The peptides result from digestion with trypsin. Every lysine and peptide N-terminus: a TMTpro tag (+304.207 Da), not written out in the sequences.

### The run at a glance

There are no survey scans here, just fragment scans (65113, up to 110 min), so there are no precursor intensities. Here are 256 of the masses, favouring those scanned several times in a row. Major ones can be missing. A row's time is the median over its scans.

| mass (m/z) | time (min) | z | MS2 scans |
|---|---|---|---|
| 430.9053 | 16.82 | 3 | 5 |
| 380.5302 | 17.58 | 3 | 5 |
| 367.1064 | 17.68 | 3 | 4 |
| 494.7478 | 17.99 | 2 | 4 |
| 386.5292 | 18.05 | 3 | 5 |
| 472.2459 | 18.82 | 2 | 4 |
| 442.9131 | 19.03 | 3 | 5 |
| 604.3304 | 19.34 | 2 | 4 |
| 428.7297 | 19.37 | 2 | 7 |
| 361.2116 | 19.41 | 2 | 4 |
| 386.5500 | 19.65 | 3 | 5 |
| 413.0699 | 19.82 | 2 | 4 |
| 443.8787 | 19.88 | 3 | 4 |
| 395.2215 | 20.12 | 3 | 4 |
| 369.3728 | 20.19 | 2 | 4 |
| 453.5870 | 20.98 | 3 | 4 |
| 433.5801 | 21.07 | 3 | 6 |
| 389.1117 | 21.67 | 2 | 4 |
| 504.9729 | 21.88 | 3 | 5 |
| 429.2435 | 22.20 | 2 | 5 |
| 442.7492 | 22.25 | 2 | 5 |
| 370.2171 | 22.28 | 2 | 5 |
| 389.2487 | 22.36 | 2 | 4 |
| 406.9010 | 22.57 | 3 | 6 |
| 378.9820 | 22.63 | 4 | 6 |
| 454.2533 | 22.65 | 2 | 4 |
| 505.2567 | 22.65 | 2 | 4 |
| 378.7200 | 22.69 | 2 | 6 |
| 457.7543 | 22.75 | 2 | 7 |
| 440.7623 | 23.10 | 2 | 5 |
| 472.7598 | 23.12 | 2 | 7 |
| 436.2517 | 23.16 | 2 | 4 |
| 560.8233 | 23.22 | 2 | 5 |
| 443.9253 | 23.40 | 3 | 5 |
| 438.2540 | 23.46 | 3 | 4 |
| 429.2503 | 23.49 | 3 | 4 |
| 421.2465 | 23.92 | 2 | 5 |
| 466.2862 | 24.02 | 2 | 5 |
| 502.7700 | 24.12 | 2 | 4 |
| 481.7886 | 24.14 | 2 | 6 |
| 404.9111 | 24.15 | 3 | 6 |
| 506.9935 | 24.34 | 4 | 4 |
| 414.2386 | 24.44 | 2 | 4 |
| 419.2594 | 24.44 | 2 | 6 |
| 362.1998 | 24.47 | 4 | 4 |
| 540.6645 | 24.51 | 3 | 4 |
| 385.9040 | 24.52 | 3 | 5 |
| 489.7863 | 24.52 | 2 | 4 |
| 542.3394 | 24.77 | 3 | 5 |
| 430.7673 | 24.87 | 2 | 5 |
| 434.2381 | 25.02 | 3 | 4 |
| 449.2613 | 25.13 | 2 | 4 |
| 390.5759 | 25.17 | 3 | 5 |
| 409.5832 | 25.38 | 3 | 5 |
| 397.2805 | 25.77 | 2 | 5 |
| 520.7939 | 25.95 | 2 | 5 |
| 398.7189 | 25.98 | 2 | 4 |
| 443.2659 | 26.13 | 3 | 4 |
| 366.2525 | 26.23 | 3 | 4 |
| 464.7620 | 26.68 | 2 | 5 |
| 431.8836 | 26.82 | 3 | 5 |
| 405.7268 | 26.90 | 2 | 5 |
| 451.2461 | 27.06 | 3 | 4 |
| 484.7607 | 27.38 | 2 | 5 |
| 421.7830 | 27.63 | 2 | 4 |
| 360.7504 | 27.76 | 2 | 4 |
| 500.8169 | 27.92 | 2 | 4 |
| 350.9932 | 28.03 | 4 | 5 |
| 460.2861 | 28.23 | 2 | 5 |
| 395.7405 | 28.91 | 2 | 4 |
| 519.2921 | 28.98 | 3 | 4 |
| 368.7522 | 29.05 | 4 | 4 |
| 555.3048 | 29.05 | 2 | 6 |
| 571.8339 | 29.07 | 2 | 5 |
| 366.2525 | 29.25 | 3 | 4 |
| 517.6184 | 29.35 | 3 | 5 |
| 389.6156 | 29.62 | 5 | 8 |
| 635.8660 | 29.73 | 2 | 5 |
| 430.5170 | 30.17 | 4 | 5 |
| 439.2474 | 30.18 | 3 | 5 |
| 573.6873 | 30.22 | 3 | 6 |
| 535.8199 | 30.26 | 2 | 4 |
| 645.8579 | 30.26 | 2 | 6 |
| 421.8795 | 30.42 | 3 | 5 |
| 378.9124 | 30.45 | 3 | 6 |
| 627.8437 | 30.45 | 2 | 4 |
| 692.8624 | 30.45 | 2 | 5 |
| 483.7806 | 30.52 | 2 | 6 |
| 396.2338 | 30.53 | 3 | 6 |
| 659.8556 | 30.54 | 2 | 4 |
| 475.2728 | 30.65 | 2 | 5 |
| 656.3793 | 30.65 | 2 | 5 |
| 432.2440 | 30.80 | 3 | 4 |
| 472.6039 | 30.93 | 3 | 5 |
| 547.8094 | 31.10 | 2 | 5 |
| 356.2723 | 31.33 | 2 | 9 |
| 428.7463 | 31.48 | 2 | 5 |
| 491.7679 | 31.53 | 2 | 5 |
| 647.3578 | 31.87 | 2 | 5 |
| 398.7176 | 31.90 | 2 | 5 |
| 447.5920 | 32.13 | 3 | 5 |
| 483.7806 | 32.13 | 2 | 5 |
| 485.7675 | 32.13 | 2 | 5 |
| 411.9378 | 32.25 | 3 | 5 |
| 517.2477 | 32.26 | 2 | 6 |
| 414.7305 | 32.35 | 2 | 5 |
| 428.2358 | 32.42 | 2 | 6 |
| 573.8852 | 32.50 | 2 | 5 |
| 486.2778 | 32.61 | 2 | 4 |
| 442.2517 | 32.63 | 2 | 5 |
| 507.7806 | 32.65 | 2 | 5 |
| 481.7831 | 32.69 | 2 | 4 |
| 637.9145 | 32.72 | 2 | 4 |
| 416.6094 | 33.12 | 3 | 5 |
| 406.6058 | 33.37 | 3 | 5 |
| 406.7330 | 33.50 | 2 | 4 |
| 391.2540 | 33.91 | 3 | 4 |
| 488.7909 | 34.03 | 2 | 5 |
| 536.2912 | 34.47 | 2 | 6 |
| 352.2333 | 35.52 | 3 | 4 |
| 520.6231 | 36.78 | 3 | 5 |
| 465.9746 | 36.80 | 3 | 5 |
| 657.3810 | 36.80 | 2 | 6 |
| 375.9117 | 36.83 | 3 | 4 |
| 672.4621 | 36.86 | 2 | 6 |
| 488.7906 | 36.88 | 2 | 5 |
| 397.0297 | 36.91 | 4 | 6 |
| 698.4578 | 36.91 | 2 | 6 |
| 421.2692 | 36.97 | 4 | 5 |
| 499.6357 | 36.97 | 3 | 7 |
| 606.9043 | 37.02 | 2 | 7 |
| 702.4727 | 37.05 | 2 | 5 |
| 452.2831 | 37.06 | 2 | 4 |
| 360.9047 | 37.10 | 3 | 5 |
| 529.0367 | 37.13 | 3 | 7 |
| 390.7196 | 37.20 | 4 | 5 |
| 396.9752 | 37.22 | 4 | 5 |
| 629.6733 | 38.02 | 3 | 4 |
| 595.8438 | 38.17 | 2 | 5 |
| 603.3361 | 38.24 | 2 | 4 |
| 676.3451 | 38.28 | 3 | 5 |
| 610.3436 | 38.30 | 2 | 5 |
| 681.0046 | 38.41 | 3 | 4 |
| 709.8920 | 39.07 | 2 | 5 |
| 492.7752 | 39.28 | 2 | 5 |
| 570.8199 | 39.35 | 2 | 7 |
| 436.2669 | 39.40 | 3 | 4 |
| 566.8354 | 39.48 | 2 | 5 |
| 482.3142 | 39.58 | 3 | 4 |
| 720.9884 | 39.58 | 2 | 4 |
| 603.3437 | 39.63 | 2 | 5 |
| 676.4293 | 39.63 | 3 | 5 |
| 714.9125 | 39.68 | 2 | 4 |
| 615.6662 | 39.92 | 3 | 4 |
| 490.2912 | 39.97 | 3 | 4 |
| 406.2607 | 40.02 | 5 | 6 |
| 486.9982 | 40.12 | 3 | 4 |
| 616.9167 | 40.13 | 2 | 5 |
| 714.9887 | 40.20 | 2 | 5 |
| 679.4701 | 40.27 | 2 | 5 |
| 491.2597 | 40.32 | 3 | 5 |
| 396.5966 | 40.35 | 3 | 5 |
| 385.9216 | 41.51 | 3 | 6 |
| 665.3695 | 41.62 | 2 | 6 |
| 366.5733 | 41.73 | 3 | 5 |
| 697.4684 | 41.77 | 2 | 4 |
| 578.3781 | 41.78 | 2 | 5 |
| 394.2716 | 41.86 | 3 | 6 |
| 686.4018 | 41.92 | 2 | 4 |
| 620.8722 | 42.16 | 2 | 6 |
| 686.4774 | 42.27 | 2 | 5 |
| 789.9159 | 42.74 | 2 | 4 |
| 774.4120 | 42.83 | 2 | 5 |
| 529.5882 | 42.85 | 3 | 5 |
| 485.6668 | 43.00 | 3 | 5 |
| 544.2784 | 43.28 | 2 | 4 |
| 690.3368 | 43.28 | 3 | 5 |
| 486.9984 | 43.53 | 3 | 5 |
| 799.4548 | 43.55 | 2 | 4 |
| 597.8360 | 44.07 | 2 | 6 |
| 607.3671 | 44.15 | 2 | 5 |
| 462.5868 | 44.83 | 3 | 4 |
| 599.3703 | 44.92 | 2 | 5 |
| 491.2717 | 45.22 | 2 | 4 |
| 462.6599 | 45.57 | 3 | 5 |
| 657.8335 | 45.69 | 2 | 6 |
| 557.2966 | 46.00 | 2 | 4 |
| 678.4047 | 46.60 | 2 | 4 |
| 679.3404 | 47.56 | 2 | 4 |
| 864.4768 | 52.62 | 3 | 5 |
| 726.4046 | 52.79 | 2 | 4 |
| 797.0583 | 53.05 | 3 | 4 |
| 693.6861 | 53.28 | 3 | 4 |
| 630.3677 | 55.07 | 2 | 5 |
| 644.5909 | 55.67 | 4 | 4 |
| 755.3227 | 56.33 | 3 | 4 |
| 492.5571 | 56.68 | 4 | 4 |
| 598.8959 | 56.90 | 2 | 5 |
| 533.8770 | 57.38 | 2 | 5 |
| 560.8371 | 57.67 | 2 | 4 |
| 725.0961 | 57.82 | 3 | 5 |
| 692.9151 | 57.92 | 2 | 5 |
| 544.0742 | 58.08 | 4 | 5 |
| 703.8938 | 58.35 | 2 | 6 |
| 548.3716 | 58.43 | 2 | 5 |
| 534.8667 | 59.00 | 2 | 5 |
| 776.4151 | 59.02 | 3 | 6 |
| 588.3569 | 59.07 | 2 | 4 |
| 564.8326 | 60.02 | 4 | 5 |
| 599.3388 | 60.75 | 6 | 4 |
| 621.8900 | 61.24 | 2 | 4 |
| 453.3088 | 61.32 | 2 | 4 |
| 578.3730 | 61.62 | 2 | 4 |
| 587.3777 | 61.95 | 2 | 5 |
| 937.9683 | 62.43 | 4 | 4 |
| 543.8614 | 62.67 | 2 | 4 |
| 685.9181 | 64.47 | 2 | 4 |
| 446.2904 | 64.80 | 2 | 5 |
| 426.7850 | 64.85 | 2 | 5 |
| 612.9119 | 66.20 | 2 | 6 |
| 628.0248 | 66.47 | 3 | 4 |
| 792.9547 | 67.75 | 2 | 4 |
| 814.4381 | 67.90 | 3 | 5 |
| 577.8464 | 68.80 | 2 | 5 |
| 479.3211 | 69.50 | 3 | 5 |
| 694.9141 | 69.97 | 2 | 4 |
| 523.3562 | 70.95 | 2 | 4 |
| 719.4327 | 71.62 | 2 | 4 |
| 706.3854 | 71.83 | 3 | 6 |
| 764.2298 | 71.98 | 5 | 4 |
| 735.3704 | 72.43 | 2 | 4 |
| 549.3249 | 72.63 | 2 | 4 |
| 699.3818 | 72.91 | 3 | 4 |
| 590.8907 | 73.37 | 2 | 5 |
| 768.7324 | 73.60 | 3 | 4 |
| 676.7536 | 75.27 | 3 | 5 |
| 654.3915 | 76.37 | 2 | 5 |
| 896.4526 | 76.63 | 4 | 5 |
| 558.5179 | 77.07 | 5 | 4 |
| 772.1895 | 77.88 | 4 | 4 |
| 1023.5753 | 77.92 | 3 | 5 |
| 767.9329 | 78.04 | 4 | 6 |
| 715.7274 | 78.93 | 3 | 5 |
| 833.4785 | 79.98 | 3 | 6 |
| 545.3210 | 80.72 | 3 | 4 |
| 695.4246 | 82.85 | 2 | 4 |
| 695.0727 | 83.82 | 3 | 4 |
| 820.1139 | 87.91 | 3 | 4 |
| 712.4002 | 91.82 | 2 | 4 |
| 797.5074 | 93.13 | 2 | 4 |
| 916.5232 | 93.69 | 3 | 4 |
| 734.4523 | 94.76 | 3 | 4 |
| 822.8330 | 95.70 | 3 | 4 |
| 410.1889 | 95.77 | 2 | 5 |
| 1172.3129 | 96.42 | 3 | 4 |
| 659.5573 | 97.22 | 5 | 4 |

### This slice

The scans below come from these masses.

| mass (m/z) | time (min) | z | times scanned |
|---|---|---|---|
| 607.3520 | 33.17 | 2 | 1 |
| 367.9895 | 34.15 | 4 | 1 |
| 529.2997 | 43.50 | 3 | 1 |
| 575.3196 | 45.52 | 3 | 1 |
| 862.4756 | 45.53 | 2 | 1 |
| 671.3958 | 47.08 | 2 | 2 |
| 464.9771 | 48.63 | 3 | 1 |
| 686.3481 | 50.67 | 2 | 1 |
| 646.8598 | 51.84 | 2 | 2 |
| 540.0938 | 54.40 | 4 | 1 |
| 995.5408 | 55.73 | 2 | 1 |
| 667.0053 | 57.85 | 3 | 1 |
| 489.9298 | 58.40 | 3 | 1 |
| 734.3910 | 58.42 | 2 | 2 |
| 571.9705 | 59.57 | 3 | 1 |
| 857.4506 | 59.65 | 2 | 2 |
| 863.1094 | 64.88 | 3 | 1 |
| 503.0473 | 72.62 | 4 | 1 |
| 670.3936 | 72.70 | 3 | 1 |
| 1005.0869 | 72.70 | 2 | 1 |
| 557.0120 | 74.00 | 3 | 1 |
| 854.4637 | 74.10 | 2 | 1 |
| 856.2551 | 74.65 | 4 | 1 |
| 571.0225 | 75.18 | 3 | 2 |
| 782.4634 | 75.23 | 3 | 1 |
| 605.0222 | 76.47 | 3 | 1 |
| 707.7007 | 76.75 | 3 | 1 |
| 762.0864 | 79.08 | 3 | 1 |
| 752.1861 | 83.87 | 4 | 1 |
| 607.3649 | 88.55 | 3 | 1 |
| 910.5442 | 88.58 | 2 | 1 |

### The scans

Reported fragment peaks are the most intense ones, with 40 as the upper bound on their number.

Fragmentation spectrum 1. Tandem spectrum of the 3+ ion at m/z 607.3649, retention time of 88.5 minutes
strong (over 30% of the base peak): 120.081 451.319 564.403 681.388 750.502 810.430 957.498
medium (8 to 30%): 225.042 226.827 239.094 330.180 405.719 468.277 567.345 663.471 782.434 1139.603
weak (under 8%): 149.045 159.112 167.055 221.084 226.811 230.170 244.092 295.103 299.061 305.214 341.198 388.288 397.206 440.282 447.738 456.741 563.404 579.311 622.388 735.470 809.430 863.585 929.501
Peaks accounted for: y1 = 451.319 | y2 = 564.403 | y3 = 663.471 | y4 = 750.502 | y5 = 863.585 | b1 = 468.277 | b2 = 567.345 | b3 = 681.388 | b4 = 810.430 | b5 = 957.498 | b7-H2O = 1139.603 | a1 = 440.282 | a4 = 782.434 | a5 = 929.501 | int(NE) = 244.092 | imm(F) = 120.081 | tag ion = 305.214
Likeliest peptide: YVNEFISVLK - 60% or YVNEFISVIK - 35%
The I/L forms fit the peaks equally well.

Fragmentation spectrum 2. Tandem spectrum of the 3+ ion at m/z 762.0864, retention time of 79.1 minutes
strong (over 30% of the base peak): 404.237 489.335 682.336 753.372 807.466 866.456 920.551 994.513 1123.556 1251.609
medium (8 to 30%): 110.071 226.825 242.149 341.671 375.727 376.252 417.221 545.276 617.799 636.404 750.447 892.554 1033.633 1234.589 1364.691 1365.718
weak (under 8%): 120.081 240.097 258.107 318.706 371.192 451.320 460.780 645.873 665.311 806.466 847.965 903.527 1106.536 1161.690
Peaks accounted for: y3 = 417.221 | y4 = 545.276 | y5 = 682.336 | y5++ = 341.671 | y6 = 753.372 | y7 = 866.456 | y8 = 994.513 | y9 = 1123.556 | y10 = 1251.609 | y11 = 1364.691 | b1 = 376.252 | b2 = 489.335 | b3 = 636.404 | b4 = 750.447 | b5 = 807.466 | b6 = 920.551 | b7 = 1033.633 | b8 = 1161.690 | y5-NH3 = 665.311 | y9-NH3 = 1106.536 | y10-NH3 = 1234.589 | y10-NH3++ = 617.799 | b6-NH3 = 903.527 | a6 = 892.554 | int(QE-H2O) = 240.097 | int(LQ) = 242.149 | int(QE) = 258.107 | int(LQE) = 371.192 | imm(H) = 110.071 | imm(F) = 120.081
Likeliest peptide: ALFNGLLQEQLAHQNQR - 99%

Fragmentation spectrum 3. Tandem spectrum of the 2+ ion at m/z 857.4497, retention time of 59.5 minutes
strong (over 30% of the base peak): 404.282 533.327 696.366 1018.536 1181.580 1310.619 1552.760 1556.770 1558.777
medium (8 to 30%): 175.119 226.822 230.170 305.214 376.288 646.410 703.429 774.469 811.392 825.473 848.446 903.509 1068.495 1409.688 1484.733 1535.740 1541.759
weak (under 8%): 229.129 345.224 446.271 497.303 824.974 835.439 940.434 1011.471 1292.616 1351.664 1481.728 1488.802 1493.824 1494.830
Peaks accounted for: y1 = 175.119 | y3 = 345.224 | y4 = 446.271 | y6 = 696.366 | y7 = 811.392 | y8 = 940.434 | y9 = 1011.471 | y10 = 1068.495 | y12 = 1310.619 | b1 = 404.282 | b2 = 533.327 | b3 = 646.410 | b4 = 703.429 | b5 = 774.469 | b6 = 903.509 | b7 = 1018.536 | y2-NH3 = 229.129 | y12-H2O = 1292.616 | b10-H2O = 1351.664 | a1 = 376.288 | precursor-H2O++ = 848.446 | tag ion = 305.214
Likeliest peptide: VELGAEDYSTVAR - 99%

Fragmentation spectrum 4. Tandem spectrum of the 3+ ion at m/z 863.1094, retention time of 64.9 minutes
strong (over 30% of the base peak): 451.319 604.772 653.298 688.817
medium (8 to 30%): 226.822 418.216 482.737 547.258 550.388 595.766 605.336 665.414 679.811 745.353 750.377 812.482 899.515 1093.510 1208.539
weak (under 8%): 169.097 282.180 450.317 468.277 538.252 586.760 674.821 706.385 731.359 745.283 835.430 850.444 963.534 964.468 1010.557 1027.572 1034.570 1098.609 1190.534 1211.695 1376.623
Peaks accounted for: y1 = 451.319 | y2 = 550.388 | y3 = 665.414 | y4 = 812.482 | y5 = 899.515 | y6 = 1027.572 | y7 = 1098.609 | y8 = 1211.695 | b1 = 468.277 | b2 = 605.336 | b3 = 706.385 | b4 = 835.430 | b4++ = 418.216 | b5 = 964.468 | b5++ = 482.737 | b6 = 1093.510 | b6++ = 547.258 | b7 = 1208.539 | b7++ = 604.772 | b8++ = 653.298 | b9 = 1376.623 | b9++ = 688.817 | b10++ = 745.353 | b6-H2O++ = 538.252 | b7-H2O = 1190.534 | b7-H2O++ = 595.766 | b9-H2O++ = 679.811 | int(PA) = 169.097 | int(PAL) = 282.180
Likeliest peptide: YHTEEEDPALAQSFDVK - 99%

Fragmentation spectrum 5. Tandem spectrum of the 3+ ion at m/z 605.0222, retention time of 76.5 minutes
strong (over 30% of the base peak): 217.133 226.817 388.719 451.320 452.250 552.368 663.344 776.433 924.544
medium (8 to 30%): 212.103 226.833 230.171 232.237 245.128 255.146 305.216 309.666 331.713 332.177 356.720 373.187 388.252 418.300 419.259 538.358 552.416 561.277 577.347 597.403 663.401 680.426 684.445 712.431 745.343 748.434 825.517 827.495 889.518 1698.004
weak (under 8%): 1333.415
Peaks accounted for: y1 = 451.320 | y2 = 552.368 | y3 = 680.426 | y4 = 827.495 | y5 = 924.544 | b1 = 452.250 | b3 = 663.344 | b4 = 776.433 | b5 = 889.518 | y3-NH3 = 663.401 | y3-H2O++ = 331.713 | b4-CH4SO = 712.431 | b5-CH4SO = 825.517 | a4 = 748.434 | int(PN) = 212.103 | int(PF-CO) = 217.133 | int(PF) = 245.128 | int(PFQ) = 373.187 | tag ion = 305.216
Likeliest peptide: M(ox)PNLLPFQTK - 99%

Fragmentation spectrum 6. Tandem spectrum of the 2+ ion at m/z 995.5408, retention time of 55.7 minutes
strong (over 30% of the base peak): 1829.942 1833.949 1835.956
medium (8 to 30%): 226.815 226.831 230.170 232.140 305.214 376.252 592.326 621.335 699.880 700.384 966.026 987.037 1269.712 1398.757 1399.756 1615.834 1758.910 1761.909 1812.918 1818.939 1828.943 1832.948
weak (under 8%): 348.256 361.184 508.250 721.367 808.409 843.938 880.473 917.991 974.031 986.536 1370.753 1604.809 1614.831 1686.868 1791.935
Peaks accounted for: y2 = 232.140 | y3 = 361.184 | y4 = 508.250 | y5 = 621.335 | y8 = 1269.712 | y9 = 1398.757 | y9++ = 699.880 | y11 = 1614.831 | b1 = 376.252 | b3 = 592.326 | b4 = 721.367 | b5 = 808.409 | a1 = 348.256 | precursor-H2O++ = 986.536 | precursor-NH3++ = 987.037 | tag ion = 305.214 | y9 13C = 1399.756
Likeliest peptide: ATDESKELFEGR - 99%

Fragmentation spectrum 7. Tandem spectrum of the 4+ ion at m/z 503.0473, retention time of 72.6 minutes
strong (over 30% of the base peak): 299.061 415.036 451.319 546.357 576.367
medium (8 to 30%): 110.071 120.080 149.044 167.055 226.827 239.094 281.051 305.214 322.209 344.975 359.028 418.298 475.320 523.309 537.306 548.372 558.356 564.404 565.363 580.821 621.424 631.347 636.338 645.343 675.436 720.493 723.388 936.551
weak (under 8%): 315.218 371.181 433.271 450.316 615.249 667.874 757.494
Peaks accounted for: y1 = 451.319 | y2 = 564.404 | y3 = 621.424 | y4 = 720.493 | y10++ = 667.874 | b1 = 418.298 | b2 = 475.320 | b3 = 576.367 | b4 = 675.436 | b7 = 936.551 | b8++ = 537.306 | b9++ = 580.821 | b10++ = 645.343 | b12++ = 723.388 | b3-H2O = 558.356 | b10-H2O++ = 636.338 | a3 = 548.372 | imm(H) = 110.071 | imm(F) = 120.080 | tag ion = 305.214
Likeliest peptide: LGTVFGGHSEVGLK - 99%

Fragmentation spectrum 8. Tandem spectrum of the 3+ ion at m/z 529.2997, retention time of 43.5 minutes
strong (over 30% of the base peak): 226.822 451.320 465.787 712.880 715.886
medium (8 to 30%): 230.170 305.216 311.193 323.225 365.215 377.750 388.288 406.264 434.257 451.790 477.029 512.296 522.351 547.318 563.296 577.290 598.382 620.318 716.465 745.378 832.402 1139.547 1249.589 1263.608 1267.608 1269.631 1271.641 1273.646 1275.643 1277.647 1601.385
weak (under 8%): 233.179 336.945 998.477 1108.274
Peaks accounted for: y1 = 451.320 | y2 = 598.382 | y3++ = 377.750 | y6++ = 512.296 | b1 = 434.257 | b2 = 563.296 | b3 = 620.318 | b5 = 832.402 | a1 = 406.264 | tag ion = 305.216
Likeliest peptide: EEGPDRFK - 99%

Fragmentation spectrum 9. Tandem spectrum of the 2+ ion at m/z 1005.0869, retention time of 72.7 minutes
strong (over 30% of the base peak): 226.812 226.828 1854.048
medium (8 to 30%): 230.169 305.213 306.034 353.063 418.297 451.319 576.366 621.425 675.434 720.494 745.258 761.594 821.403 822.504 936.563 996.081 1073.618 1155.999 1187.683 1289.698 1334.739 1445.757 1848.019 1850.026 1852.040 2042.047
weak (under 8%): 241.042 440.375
Same neutral mass as scan 7, in a different charge state and at about the same time. Recurring here: scan 7's b1, b3, b4, y1, y3 and y4.
Peaks accounted for: y1 = 451.319 | y3 = 621.425 | y4 = 720.494 | y9 = 1187.683 | y10 = 1334.739 | b1 = 418.297 | b3 = 576.366 | b4 = 675.434 | b5 = 822.504 | b8 = 1073.618 | b10 = 1289.698 | b12 = 1445.757 | precursor-H2O++ = 996.081 | tag ion = 305.213
Likeliest peptide: LGTVFGGHSEVGLK - 99%

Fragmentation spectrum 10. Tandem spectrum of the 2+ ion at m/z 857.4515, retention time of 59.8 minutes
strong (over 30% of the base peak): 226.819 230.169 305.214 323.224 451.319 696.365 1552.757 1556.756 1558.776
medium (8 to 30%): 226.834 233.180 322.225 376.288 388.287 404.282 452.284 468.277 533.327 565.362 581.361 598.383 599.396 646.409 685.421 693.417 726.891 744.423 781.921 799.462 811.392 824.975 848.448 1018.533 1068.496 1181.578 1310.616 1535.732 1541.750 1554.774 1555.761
The same precursor as scan 3 and at about the same time. Recurring here: that scan's b1, b2, b3, b7, y6, y7, y10 and y12.
Peaks accounted for: y6 = 696.365 | y7 = 811.392 | y10 = 1068.496 | y12 = 1310.616 | b1 = 404.282 | b2 = 533.327 | b3 = 646.409 | b7 = 1018.533 | b4-H2O = 685.421 | a1 = 376.288 | precursor-H2O++ = 848.448 | tag ion = 305.214
Likeliest peptide: VELGAEDYSTVAR - 99%

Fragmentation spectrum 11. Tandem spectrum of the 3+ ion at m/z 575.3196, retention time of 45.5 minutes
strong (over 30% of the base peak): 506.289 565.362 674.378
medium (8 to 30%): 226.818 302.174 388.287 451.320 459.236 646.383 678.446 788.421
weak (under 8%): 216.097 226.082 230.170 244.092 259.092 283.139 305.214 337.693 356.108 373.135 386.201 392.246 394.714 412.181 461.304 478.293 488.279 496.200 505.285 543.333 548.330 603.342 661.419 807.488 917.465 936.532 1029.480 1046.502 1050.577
Peaks accounted for: y1 = 451.320 | y2 = 565.362 | y3 = 678.446 | y4 = 807.488 | y5 = 936.532 | y6 = 1050.577 | b1 = 392.246 | b2 = 506.289 | b3 = 603.342 | b4 = 674.378 | b5 = 788.421 | b6 = 917.465 | b7 = 1046.502 | y2-NH3 = 548.330 | y3-NH3 = 661.419 | b2-H2O = 488.279 | b7-NH3 = 1029.480 | a2 = 478.293 | a4 = 646.383 | int(NE-CO) = 216.097 | int(NE-H2O) = 226.082 | int(NE) = 244.092 | int(EE) = 259.092 | int(NPA) = 283.139 | int(NEE) = 373.135 | int(PANE) = 412.181 | tag ion = 305.214
Likeliest peptide: SNPANEELNK - 99%

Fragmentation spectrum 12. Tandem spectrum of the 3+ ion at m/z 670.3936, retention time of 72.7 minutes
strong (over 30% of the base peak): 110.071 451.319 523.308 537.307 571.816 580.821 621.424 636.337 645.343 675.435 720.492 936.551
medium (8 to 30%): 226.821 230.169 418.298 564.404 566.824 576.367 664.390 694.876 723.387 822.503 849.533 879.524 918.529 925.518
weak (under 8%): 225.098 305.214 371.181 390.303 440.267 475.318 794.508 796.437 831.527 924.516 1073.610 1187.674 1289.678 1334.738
The same neutral mass as scan 9, in a different charge state and at about the same time. Shared peaks include that scan's b5, b8, b10, y1, y3, y4, y9 and y10.
Peaks accounted for: y1 = 451.319 | y2 = 564.404 | y3 = 621.424 | y4 = 720.492 | y5 = 849.533 | y9 = 1187.674 | y10 = 1334.738 | y13++ = 796.437 | b1 = 418.298 | b2 = 475.318 | b3 = 576.367 | b4 = 675.435 | b5 = 822.503 | b6 = 879.524 | b7 = 936.551 | b8 = 1073.610 | b8++ = 537.307 | b9++ = 580.821 | b10 = 1289.678 | b10++ = 645.343 | b11++ = 694.876 | b12++ = 723.387 | y5-H2O = 831.527 | b7-H2O = 918.529 | b9-H2O++ = 571.816 | b10-H2O++ = 636.337 | a1 = 390.303 | a5 = 794.508 | precursor-H2O+++ = 664.390 | int(HS) = 225.098 | imm(H) = 110.071 | tag ion = 305.214
Likeliest peptide: LGTVFGGHSEVGLK - 99%

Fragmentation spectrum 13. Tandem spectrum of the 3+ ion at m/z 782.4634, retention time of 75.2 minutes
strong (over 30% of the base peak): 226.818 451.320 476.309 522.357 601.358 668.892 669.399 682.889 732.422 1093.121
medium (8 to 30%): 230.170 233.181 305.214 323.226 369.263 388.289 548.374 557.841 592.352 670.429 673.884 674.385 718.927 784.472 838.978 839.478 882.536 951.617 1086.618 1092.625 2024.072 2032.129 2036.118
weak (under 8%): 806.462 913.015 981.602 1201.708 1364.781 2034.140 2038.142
Peaks accounted for: y1 = 451.320 | y2 = 522.357 | y5 = 882.536 | y6 = 981.602 | b1++ = 369.263 | b3 = 951.617 | b3++ = 476.309 | b4++ = 557.841 | b5 = 1201.708 | b5++ = 601.358 | b6 = 1364.781 | b6++ = 682.889 | b7++ = 732.422 | b9++ = 838.978 | b5-H2O++ = 592.352 | b6-H2O++ = 673.884 | tag ion = 305.214 | b6-H2O++ 13C = 674.385 | b9++ 13C = 839.478
Likeliest peptide: KVDYSYVVNFAK - 99%

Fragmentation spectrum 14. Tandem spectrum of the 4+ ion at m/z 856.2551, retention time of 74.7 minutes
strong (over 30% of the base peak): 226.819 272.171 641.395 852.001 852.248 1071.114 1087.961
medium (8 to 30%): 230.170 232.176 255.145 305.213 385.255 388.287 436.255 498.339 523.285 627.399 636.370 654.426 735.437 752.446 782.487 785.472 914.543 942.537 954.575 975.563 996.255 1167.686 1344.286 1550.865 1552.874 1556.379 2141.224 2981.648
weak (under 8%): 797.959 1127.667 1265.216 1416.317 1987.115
Peaks accounted for: y2 = 272.171 | y3 = 385.255 | y4 = 498.339 | y6 = 654.426 | y7 = 782.487 | y9 = 954.575 | y11 = 1167.686 | y14++ = 914.543 | y17 = 2141.224 | y17++ = 1071.114 | y19++ = 1344.286 | y22+++ = 996.255 | b1 = 436.255 | b2 = 523.285 | b3 = 636.370 | b4 = 735.437 | b6++ = 641.395 | b9++ = 797.959 | b12+++ = 752.446 | b13+++ = 785.472 | b18+++ = 942.537 | b19+++ = 975.563 | y2-NH3 = 255.145 | precursor-NH3++++ = 852.001 | tag ion = 305.213 | precursor-NH3++++ 13C = 852.248
Likeliest peptide: MSLVNKPSEDIKVNATQGVIIPR - 99%

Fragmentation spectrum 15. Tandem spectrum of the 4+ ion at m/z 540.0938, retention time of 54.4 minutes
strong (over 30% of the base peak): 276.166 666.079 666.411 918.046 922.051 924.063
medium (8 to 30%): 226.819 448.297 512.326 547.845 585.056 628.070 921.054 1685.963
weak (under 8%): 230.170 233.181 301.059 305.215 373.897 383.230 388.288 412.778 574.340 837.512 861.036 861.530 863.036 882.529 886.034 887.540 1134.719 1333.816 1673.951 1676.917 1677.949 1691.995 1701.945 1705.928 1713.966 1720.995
Peaks accounted for: y2 = 276.166 | y4 = 837.512 | y7 = 1134.719 | y9 = 1333.816 | b2++ = 412.778 | b3++ = 448.297 | b4++ = 512.326 | b5++ = 547.845 | b8+++ = 585.056 | b9+++ = 628.070 | tag ion = 305.215
Likeliest peptide: SKAQALLKETR - 99%

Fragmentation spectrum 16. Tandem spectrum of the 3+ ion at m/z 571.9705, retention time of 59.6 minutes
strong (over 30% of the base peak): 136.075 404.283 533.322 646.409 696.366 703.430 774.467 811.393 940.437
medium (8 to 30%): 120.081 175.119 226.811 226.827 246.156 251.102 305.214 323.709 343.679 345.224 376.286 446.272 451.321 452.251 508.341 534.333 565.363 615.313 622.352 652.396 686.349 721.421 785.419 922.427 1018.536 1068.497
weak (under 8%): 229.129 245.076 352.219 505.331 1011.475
Same neutral mass as scan 10, in a different charge state and at about the same time. The peaks in common include that scan's b1, b2, b3, b7, y6, y7 and y10.
Peaks accounted for: y1 = 175.119 | y2 = 246.156 | y3 = 345.224 | y4 = 446.272 | y6 = 696.366 | y7 = 811.393 | y8 = 940.437 | y9 = 1011.475 | y10 = 1068.497 | b1 = 404.283 | b2 = 533.322 | b3 = 646.409 | b4 = 703.430 | b5 = 774.467 | b7 = 1018.536 | y2-NH3 = 229.129 | y8-H2O = 922.427 | a1 = 376.286 | a2 = 505.331 | int(ED) = 245.076 | int(YS) = 251.102 | imm(Y) = 136.075 | tag ion = 305.214
Likeliest peptide: VELGAEDYSTVAR - 99%
Likely co-fragmented peptide: M(ox)YAVFQSGGK (3+, m/z 571.32): y1 = 451.321 | y2 = 508.341 | y3 = 565.363 | b2 = 615.313 | y4 = 652.396 | b3 = 686.349 | b4 = 785.419

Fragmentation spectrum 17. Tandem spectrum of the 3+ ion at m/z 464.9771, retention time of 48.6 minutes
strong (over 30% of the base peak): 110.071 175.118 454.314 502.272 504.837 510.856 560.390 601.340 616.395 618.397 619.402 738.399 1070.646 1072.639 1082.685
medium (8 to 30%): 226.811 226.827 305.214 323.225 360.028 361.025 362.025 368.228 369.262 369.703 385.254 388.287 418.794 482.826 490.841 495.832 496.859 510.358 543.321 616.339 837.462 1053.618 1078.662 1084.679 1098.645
Peaks accounted for: y1 = 175.118 | y3 = 385.254 | y5 = 543.321 | b1++ = 369.262 | b3++ = 454.314 | b4++ = 504.837 | y3-NH3 = 368.228 | b4-H2O++ = 495.832 | tag ion = 305.214
Likeliest peptide: KIGTPLR - 80%
Likely co-fragmented peptide: KVAIVHVNNVR (4+, m/z 465.05): y4 = 502.272 | y5 = 601.340 | y6 = 738.399 | y7 = 837.462

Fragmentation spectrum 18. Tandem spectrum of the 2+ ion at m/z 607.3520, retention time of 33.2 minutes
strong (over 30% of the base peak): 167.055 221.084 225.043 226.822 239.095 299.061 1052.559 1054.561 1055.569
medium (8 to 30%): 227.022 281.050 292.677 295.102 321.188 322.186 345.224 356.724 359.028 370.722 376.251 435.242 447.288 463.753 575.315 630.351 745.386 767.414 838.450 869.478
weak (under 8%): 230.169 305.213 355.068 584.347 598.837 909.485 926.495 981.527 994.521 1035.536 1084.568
Peaks accounted for: y3 = 345.224 | y6 = 630.351 | y7 = 767.414 | y8 = 838.450 | b1 = 376.251 | b2 = 447.288 | b3 = 584.347 | b4++ = 321.188 | b5++ = 370.722 | b6 = 869.478 | b6++ = 435.242 | b7 = 926.495 | b7++ = 463.753 | precursor-NH3++ = 598.837 | tag ion = 305.213
Likeliest peptide: AAHGVEGIR - 80% or AAHGLDGIR - 20%
More than one sequence is compatible with the scan.

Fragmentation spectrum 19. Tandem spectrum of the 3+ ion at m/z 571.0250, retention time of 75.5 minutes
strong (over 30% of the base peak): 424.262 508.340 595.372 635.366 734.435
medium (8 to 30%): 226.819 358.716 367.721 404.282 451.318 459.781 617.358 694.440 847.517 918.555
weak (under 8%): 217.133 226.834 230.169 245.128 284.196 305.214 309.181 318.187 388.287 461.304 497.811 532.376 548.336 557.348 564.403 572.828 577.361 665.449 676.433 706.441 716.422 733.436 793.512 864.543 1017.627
Peaks accounted for: y1 = 451.318 | y2 = 508.340 | y3 = 595.372 | y4 = 694.440 | y5 = 793.512 | y6 = 864.543 | b1 = 404.282 | b3 = 548.336 | b4 = 635.366 | b5 = 734.435 | b6 = 847.517 | b7 = 918.555 | b8 = 1017.627 | y3-H2O = 577.361 | y4-H2O = 676.433 | y6-NH3++ = 424.262 | b4-H2O = 617.358 | b5-H2O = 716.422 | a5 = 706.441 | int(VIA) = 284.196 | tag ion = 305.214
Likeliest peptide: VSGSVIAVVSGK - 98%

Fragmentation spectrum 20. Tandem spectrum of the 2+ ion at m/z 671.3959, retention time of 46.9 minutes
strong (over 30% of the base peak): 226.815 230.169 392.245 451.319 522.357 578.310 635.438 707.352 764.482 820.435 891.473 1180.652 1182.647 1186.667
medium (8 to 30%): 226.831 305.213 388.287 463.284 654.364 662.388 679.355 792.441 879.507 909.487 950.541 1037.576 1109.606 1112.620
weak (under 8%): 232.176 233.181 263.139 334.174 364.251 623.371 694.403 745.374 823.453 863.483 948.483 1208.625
Peaks accounted for: y1 = 451.319 | y2 = 522.357 | y3 = 635.438 | y4 = 764.482 | y5 = 879.507 | y6 = 950.541 | b1 = 392.245 | b2 = 463.284 | b3 = 578.310 | b4 = 707.352 | b5 = 820.435 | b6 = 891.473 | a1 = 364.251 | a4 = 679.355 | a5 = 792.441 | a6 = 863.483 | precursor-H2O++ = 662.388 | tag ion = 305.213
Likeliest peptide: SADELAK - 99%

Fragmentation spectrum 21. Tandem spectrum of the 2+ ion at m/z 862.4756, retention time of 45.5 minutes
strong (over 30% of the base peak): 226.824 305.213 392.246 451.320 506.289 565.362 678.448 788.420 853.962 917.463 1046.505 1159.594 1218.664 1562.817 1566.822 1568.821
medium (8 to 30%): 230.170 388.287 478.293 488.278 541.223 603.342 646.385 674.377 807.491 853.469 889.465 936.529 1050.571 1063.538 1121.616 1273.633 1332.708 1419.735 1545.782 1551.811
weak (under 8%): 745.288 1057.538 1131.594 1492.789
Same neutral mass as scan 11, in a different charge state and at about the same time. Shared peaks include that scan's b6, b7, y1, y2, y3, y4, y5 and y6.
Peaks accounted for: y1 = 451.320 | y2 = 565.362 | y3 = 678.448 | y4 = 807.491 | y5 = 936.529 | y6 = 1050.571 | y7 = 1121.616 | y8 = 1218.664 | y9 = 1332.708 | b1 = 392.246 | b2 = 506.289 | b3 = 603.342 | b4 = 674.377 | b5 = 788.420 | b6 = 917.463 | b7 = 1046.505 | b8 = 1159.594 | b9 = 1273.633 | b2-H2O = 488.278 | a2 = 478.293 | a4 = 646.385 | a6 = 889.465 | a8 = 1131.594 | precursor-H2O++ = 853.469 | precursor-NH3++ = 853.962 | int(PANEE) = 541.223 | tag ion = 305.213
Likeliest peptide: SNPANEELNK - 99%

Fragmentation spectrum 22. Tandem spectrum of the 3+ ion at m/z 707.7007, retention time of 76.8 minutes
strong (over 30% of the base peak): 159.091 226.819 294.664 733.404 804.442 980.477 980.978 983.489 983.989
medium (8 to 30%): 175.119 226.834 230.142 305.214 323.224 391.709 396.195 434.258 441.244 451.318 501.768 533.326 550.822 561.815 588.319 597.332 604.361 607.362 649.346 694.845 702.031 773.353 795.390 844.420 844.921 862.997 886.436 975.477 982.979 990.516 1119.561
Peaks accounted for: y1 = 175.119 | y3++ = 230.142 | y4 = 588.319 | y4++ = 294.664 | y8++ = 501.768 | y11++ = 694.845 | y14++ = 844.420 | b1 = 434.258 | b2 = 533.326 | b3 = 604.361 | b4 = 733.404 | b5 = 804.442 | b6 = 990.516 | b7 = 1119.561 | y6-NH3 = 773.353 | y7-NH3 = 886.436 | precursor-NH3+++ = 702.031 | imm(W) = 159.091 | tag ion = 305.214 | y14++ 13C = 844.921
Likeliest peptide: EVAEAWEVLSDEQRR - 99%

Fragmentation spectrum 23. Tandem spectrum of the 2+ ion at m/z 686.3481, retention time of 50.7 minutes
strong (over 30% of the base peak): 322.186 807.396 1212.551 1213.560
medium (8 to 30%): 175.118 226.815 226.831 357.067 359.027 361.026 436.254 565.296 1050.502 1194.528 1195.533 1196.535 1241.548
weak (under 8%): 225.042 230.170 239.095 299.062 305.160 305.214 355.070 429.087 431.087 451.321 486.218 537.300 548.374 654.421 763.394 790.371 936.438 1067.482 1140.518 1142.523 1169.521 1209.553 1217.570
Peaks accounted for: y1 = 175.118 | y2 = 322.186 | y7 = 807.396 | y8 = 936.438 | b1 = 436.254 | b2 = 565.296 | b4 = 763.394 | b7 = 1050.502 | y2-NH3 = 305.160 | y7-NH3 = 790.371 | a2 = 537.300 | int(PTTGE) = 486.218 | tag ion = 305.214
Likeliest peptide: MEPTTGEFR - 99%

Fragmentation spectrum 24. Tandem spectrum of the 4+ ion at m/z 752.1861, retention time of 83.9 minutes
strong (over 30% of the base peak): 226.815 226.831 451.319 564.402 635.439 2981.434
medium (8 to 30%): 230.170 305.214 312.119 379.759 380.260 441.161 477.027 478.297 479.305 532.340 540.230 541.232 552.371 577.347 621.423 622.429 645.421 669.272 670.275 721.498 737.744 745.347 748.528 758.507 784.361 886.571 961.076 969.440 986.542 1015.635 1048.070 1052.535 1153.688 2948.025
Peaks accounted for: y1 = 451.319 | y2 = 564.402 | y3 = 635.439 | y4 = 748.528 | b2 = 532.340 | b3 = 645.421 | b4 = 758.507 | b5 = 886.571 | tag ion = 305.214
Likeliest peptide: NILLQAGTSTLAQANQSNQLALK - 90%

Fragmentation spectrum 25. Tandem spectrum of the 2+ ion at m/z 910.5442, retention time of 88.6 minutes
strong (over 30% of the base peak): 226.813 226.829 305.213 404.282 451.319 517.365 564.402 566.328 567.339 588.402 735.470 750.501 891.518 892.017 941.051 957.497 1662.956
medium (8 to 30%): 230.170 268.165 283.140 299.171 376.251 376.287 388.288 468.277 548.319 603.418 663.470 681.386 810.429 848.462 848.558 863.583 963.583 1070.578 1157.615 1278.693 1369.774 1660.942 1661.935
Peaks accounted for: y1 = 451.319 | y2 = 564.402 | y3 = 663.470 | y4 = 750.501 | y5 = 863.583 | b1 = 468.277 | b2 = 567.339 | b3 = 681.386 | b4 = 810.429 | b5 = 957.497 | b6 = 1070.578 | b7 = 1157.615 | b9 = 1369.774 | tag ion = 305.213
Likeliest peptide: YVNEFISVLK - 60% or YVNEFISVIK - 35%
The I/L forms fit the peaks equally well.

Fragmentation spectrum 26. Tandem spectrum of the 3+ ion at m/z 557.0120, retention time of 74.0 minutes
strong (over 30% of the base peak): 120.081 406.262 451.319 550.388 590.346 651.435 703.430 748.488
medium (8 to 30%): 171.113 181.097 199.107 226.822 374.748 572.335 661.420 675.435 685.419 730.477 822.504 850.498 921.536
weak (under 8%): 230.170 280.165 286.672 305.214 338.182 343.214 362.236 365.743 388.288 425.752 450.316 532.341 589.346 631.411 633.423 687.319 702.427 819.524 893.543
Peaks accounted for: y1 = 451.319 | y2 = 550.388 | y3 = 651.435 | y4 = 748.488 | y4++ = 374.748 | y5 = 819.524 | b1 = 406.262 | b3 = 590.346 | b4 = 703.430 | b5 = 850.498 | b6 = 921.536 | y3-H2O = 633.423 | y4-H2O = 730.477 | y4-H2O++ = 365.743 | b3-H2O = 572.335 | b4-H2O = 685.419 | a4 = 675.435 | a5 = 822.504 | a6 = 893.543 | int(PT-CO) = 171.113 | int(PT-H2O) = 181.097 | int(PT) = 199.107 | imm(F) = 120.081 | tag ion = 305.214
Likeliest peptide: TPSLFAPTVK - 99%

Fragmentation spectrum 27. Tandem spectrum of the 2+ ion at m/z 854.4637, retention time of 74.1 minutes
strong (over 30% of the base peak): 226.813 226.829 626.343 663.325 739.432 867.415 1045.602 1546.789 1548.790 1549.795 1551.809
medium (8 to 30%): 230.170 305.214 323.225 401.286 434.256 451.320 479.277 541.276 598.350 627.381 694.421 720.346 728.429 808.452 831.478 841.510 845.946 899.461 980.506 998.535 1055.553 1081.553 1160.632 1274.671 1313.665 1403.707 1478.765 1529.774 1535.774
Peaks accounted for: nothing assigned
Likeliest peptide: not identified

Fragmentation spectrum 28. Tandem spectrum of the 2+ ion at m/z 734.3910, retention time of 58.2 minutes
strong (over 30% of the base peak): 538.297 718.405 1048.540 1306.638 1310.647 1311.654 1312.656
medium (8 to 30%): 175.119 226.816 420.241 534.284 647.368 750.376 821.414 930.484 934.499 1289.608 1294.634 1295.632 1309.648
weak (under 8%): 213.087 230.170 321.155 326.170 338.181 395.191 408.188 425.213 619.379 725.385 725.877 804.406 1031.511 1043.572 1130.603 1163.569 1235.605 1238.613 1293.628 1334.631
Peaks accounted for: y1 = 175.119 | y2 = 338.181 | y3 = 425.213 | y4 = 538.297 | y6 = 750.376 | y7 = 821.414 | y8 = 934.499 | y9 = 1048.540 | b1 = 420.241 | b2 = 534.284 | b3 = 647.368 | b4 = 718.405 | b6 = 930.484 | b7 = 1043.572 | b8 = 1130.603 | y2-NH3 = 321.155 | y3-NH3 = 408.188 | y9-NH3 = 1031.511 | a3 = 619.379 | precursor-H2O++ = 725.385 | precursor-NH3++ = 725.877 | int(PD) = 213.087 | int(PDL) = 326.170
Likeliest peptide: DNLAPDLSYR - 99%

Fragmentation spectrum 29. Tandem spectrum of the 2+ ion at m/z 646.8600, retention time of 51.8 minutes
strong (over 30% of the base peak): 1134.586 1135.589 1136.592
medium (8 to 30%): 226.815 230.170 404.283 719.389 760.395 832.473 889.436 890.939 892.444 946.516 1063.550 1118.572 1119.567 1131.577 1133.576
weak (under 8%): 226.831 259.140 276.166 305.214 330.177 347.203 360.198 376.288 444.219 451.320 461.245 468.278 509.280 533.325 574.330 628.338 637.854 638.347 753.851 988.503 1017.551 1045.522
Peaks accounted for: y2 = 276.166 | y3 = 347.203 | y4 = 461.245 | y5 = 574.330 | y7 = 760.395 | y8 = 889.436 | b1 = 404.283 | b2 = 533.325 | b4 = 719.389 | b5 = 832.473 | b6 = 946.516 | b7 = 1017.551 | y2-NH3 = 259.140 | y3-NH3 = 330.177 | y4-NH3 = 444.219 | y6-NH3 = 628.338 | a1 = 376.288 | precursor-H2O++ = 637.854 | precursor-NH3++ = 638.347 | tag ion = 305.214
Likeliest peptide: VEDALNATR - 99%

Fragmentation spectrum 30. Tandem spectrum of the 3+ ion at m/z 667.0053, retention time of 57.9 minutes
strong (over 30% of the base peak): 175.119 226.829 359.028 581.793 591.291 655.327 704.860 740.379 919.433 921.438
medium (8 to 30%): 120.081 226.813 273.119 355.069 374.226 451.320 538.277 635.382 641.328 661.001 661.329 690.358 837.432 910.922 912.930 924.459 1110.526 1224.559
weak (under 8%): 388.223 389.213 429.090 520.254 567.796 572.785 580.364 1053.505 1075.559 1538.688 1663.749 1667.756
Peaks accounted for: y1 = 175.119 | y3 = 389.213 | y4 = 520.254 | y5 = 591.291 | y6 = 690.358 | y7 = 837.432 | y8 = 924.459 | y9 = 1053.505 | y10 = 1110.526 | y11 = 1224.559 | y14 = 1538.688 | b4++ = 388.223 | b7++ = 538.277 | b8++ = 581.793 | b9++ = 655.327 | b10++ = 704.860 | b11++ = 740.379 | y2-NH3 = 273.119 | b8-H2O++ = 572.785 | precursor-H2O+++ = 661.001 | precursor-NH3+++ = 661.329 | imm(F) = 120.081
Likeliest peptide: RANENGESFVAMVDR - 99%

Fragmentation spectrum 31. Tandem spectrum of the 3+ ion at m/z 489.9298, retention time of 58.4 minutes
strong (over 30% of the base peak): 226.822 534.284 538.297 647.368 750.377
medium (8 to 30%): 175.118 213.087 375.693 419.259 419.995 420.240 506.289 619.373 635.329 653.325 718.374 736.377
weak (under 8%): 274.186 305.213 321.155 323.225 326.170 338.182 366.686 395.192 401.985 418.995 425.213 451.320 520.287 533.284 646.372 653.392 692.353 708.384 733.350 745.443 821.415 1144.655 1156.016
Same neutral mass as scan 28, at another charge and at about the same time. The peaks in common include scan 28's b2, b3, y1, y2, y3, y4, y6 and y7.
Peaks accounted for: y1 = 175.118 | y2 = 338.182 | y3 = 425.213 | y4 = 538.297 | y5 = 653.325 | y6 = 750.377 | y6++ = 375.693 | y7 = 821.415 | b1 = 420.240 | b2 = 534.284 | b3 = 647.368 | y2-NH3 = 321.155 | y4-H2O = 520.287 | y6-NH3 = 733.350 | y6-H2O++ = 366.686 | a2 = 506.289 | a3 = 619.373 | int(PD) = 213.087 | int(PDL) = 326.170 | tag ion = 305.213
Likeliest peptide: DNLAPDLSYR - 99%

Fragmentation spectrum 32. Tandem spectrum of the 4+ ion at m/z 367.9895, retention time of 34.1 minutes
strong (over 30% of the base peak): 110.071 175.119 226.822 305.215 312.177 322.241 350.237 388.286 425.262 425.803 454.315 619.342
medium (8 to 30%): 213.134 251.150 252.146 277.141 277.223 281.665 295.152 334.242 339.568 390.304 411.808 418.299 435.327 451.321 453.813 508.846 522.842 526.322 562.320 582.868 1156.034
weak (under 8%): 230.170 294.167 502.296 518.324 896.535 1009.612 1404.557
Peaks accounted for: y1 = 175.119 | y2 = 312.177 | y3 = 425.262 | y3++ = 213.134 | y4 = 562.320 | y4++ = 281.665 | y5 = 619.342 | y6++ = 526.322 | b1 = 418.299 | b2++ = 425.803 | b3++ = 454.315 | b4++ = 522.842 | y2-H2O = 294.167 | y2-NH3 = 295.152 | a1 = 390.304 | int(HL) = 251.150 | imm(H) = 110.071 | tag ion = 305.215
Likeliest peptide: LKGHLHR - 99%

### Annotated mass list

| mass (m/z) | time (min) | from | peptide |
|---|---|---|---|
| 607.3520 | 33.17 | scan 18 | AAHGVEGIR (uncertain) |
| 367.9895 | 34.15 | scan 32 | LKGHLHR |
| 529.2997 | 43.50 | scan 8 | EEGPDRFK |
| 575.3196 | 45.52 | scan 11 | SNPANEELNK |
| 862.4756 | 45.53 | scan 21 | SNPANEELNK |
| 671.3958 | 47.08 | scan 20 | SADELAK |
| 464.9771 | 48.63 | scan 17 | KIGTPLR (uncertain) |
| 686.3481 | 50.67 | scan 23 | MEPTTGEFR |
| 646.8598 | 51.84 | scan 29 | VEDALNATR |
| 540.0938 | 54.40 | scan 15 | SKAQALLKETR |
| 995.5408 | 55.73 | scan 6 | ATDESKELFEGR |
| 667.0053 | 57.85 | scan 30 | RANENGESFVAMVDR |
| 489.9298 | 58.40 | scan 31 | DNLAPDLSYR |
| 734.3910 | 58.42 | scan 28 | DNLAPDLSYR |
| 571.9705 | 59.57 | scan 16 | VELGAEDYSTVAR |
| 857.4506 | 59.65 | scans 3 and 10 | VELGAEDYSTVAR |
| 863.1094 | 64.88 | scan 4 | YHTEEEDPALAQSFDVK |
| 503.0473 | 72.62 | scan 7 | LGTVFGGHSEVGLK |
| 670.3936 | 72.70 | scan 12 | LGTVFGGHSEVGLK |
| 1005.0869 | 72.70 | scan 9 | LGTVFGGHSEVGLK |
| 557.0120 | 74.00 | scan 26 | TPSLFAPTVK |
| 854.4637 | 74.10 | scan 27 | unassigned |
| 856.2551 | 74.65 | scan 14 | MSLVNKPSEDIKVNATQGVIIPR |
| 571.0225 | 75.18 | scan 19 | VSGSVIAVVSGK |
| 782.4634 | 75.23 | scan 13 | KVDYSYVVNFAK |
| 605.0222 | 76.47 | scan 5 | M(ox)PNLLPFQTK |
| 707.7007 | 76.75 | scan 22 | EVAEAWEVLSDEQRR |
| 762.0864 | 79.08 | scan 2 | ALFNGLLQEQLAHQNQR |
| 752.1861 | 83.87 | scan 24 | NILLQAGTSTLAQANQSNQLALK |
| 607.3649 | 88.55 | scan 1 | YVNEFISVLK (I or L uncertain) |
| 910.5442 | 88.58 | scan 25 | YVNEFISVLK (I or L uncertain) |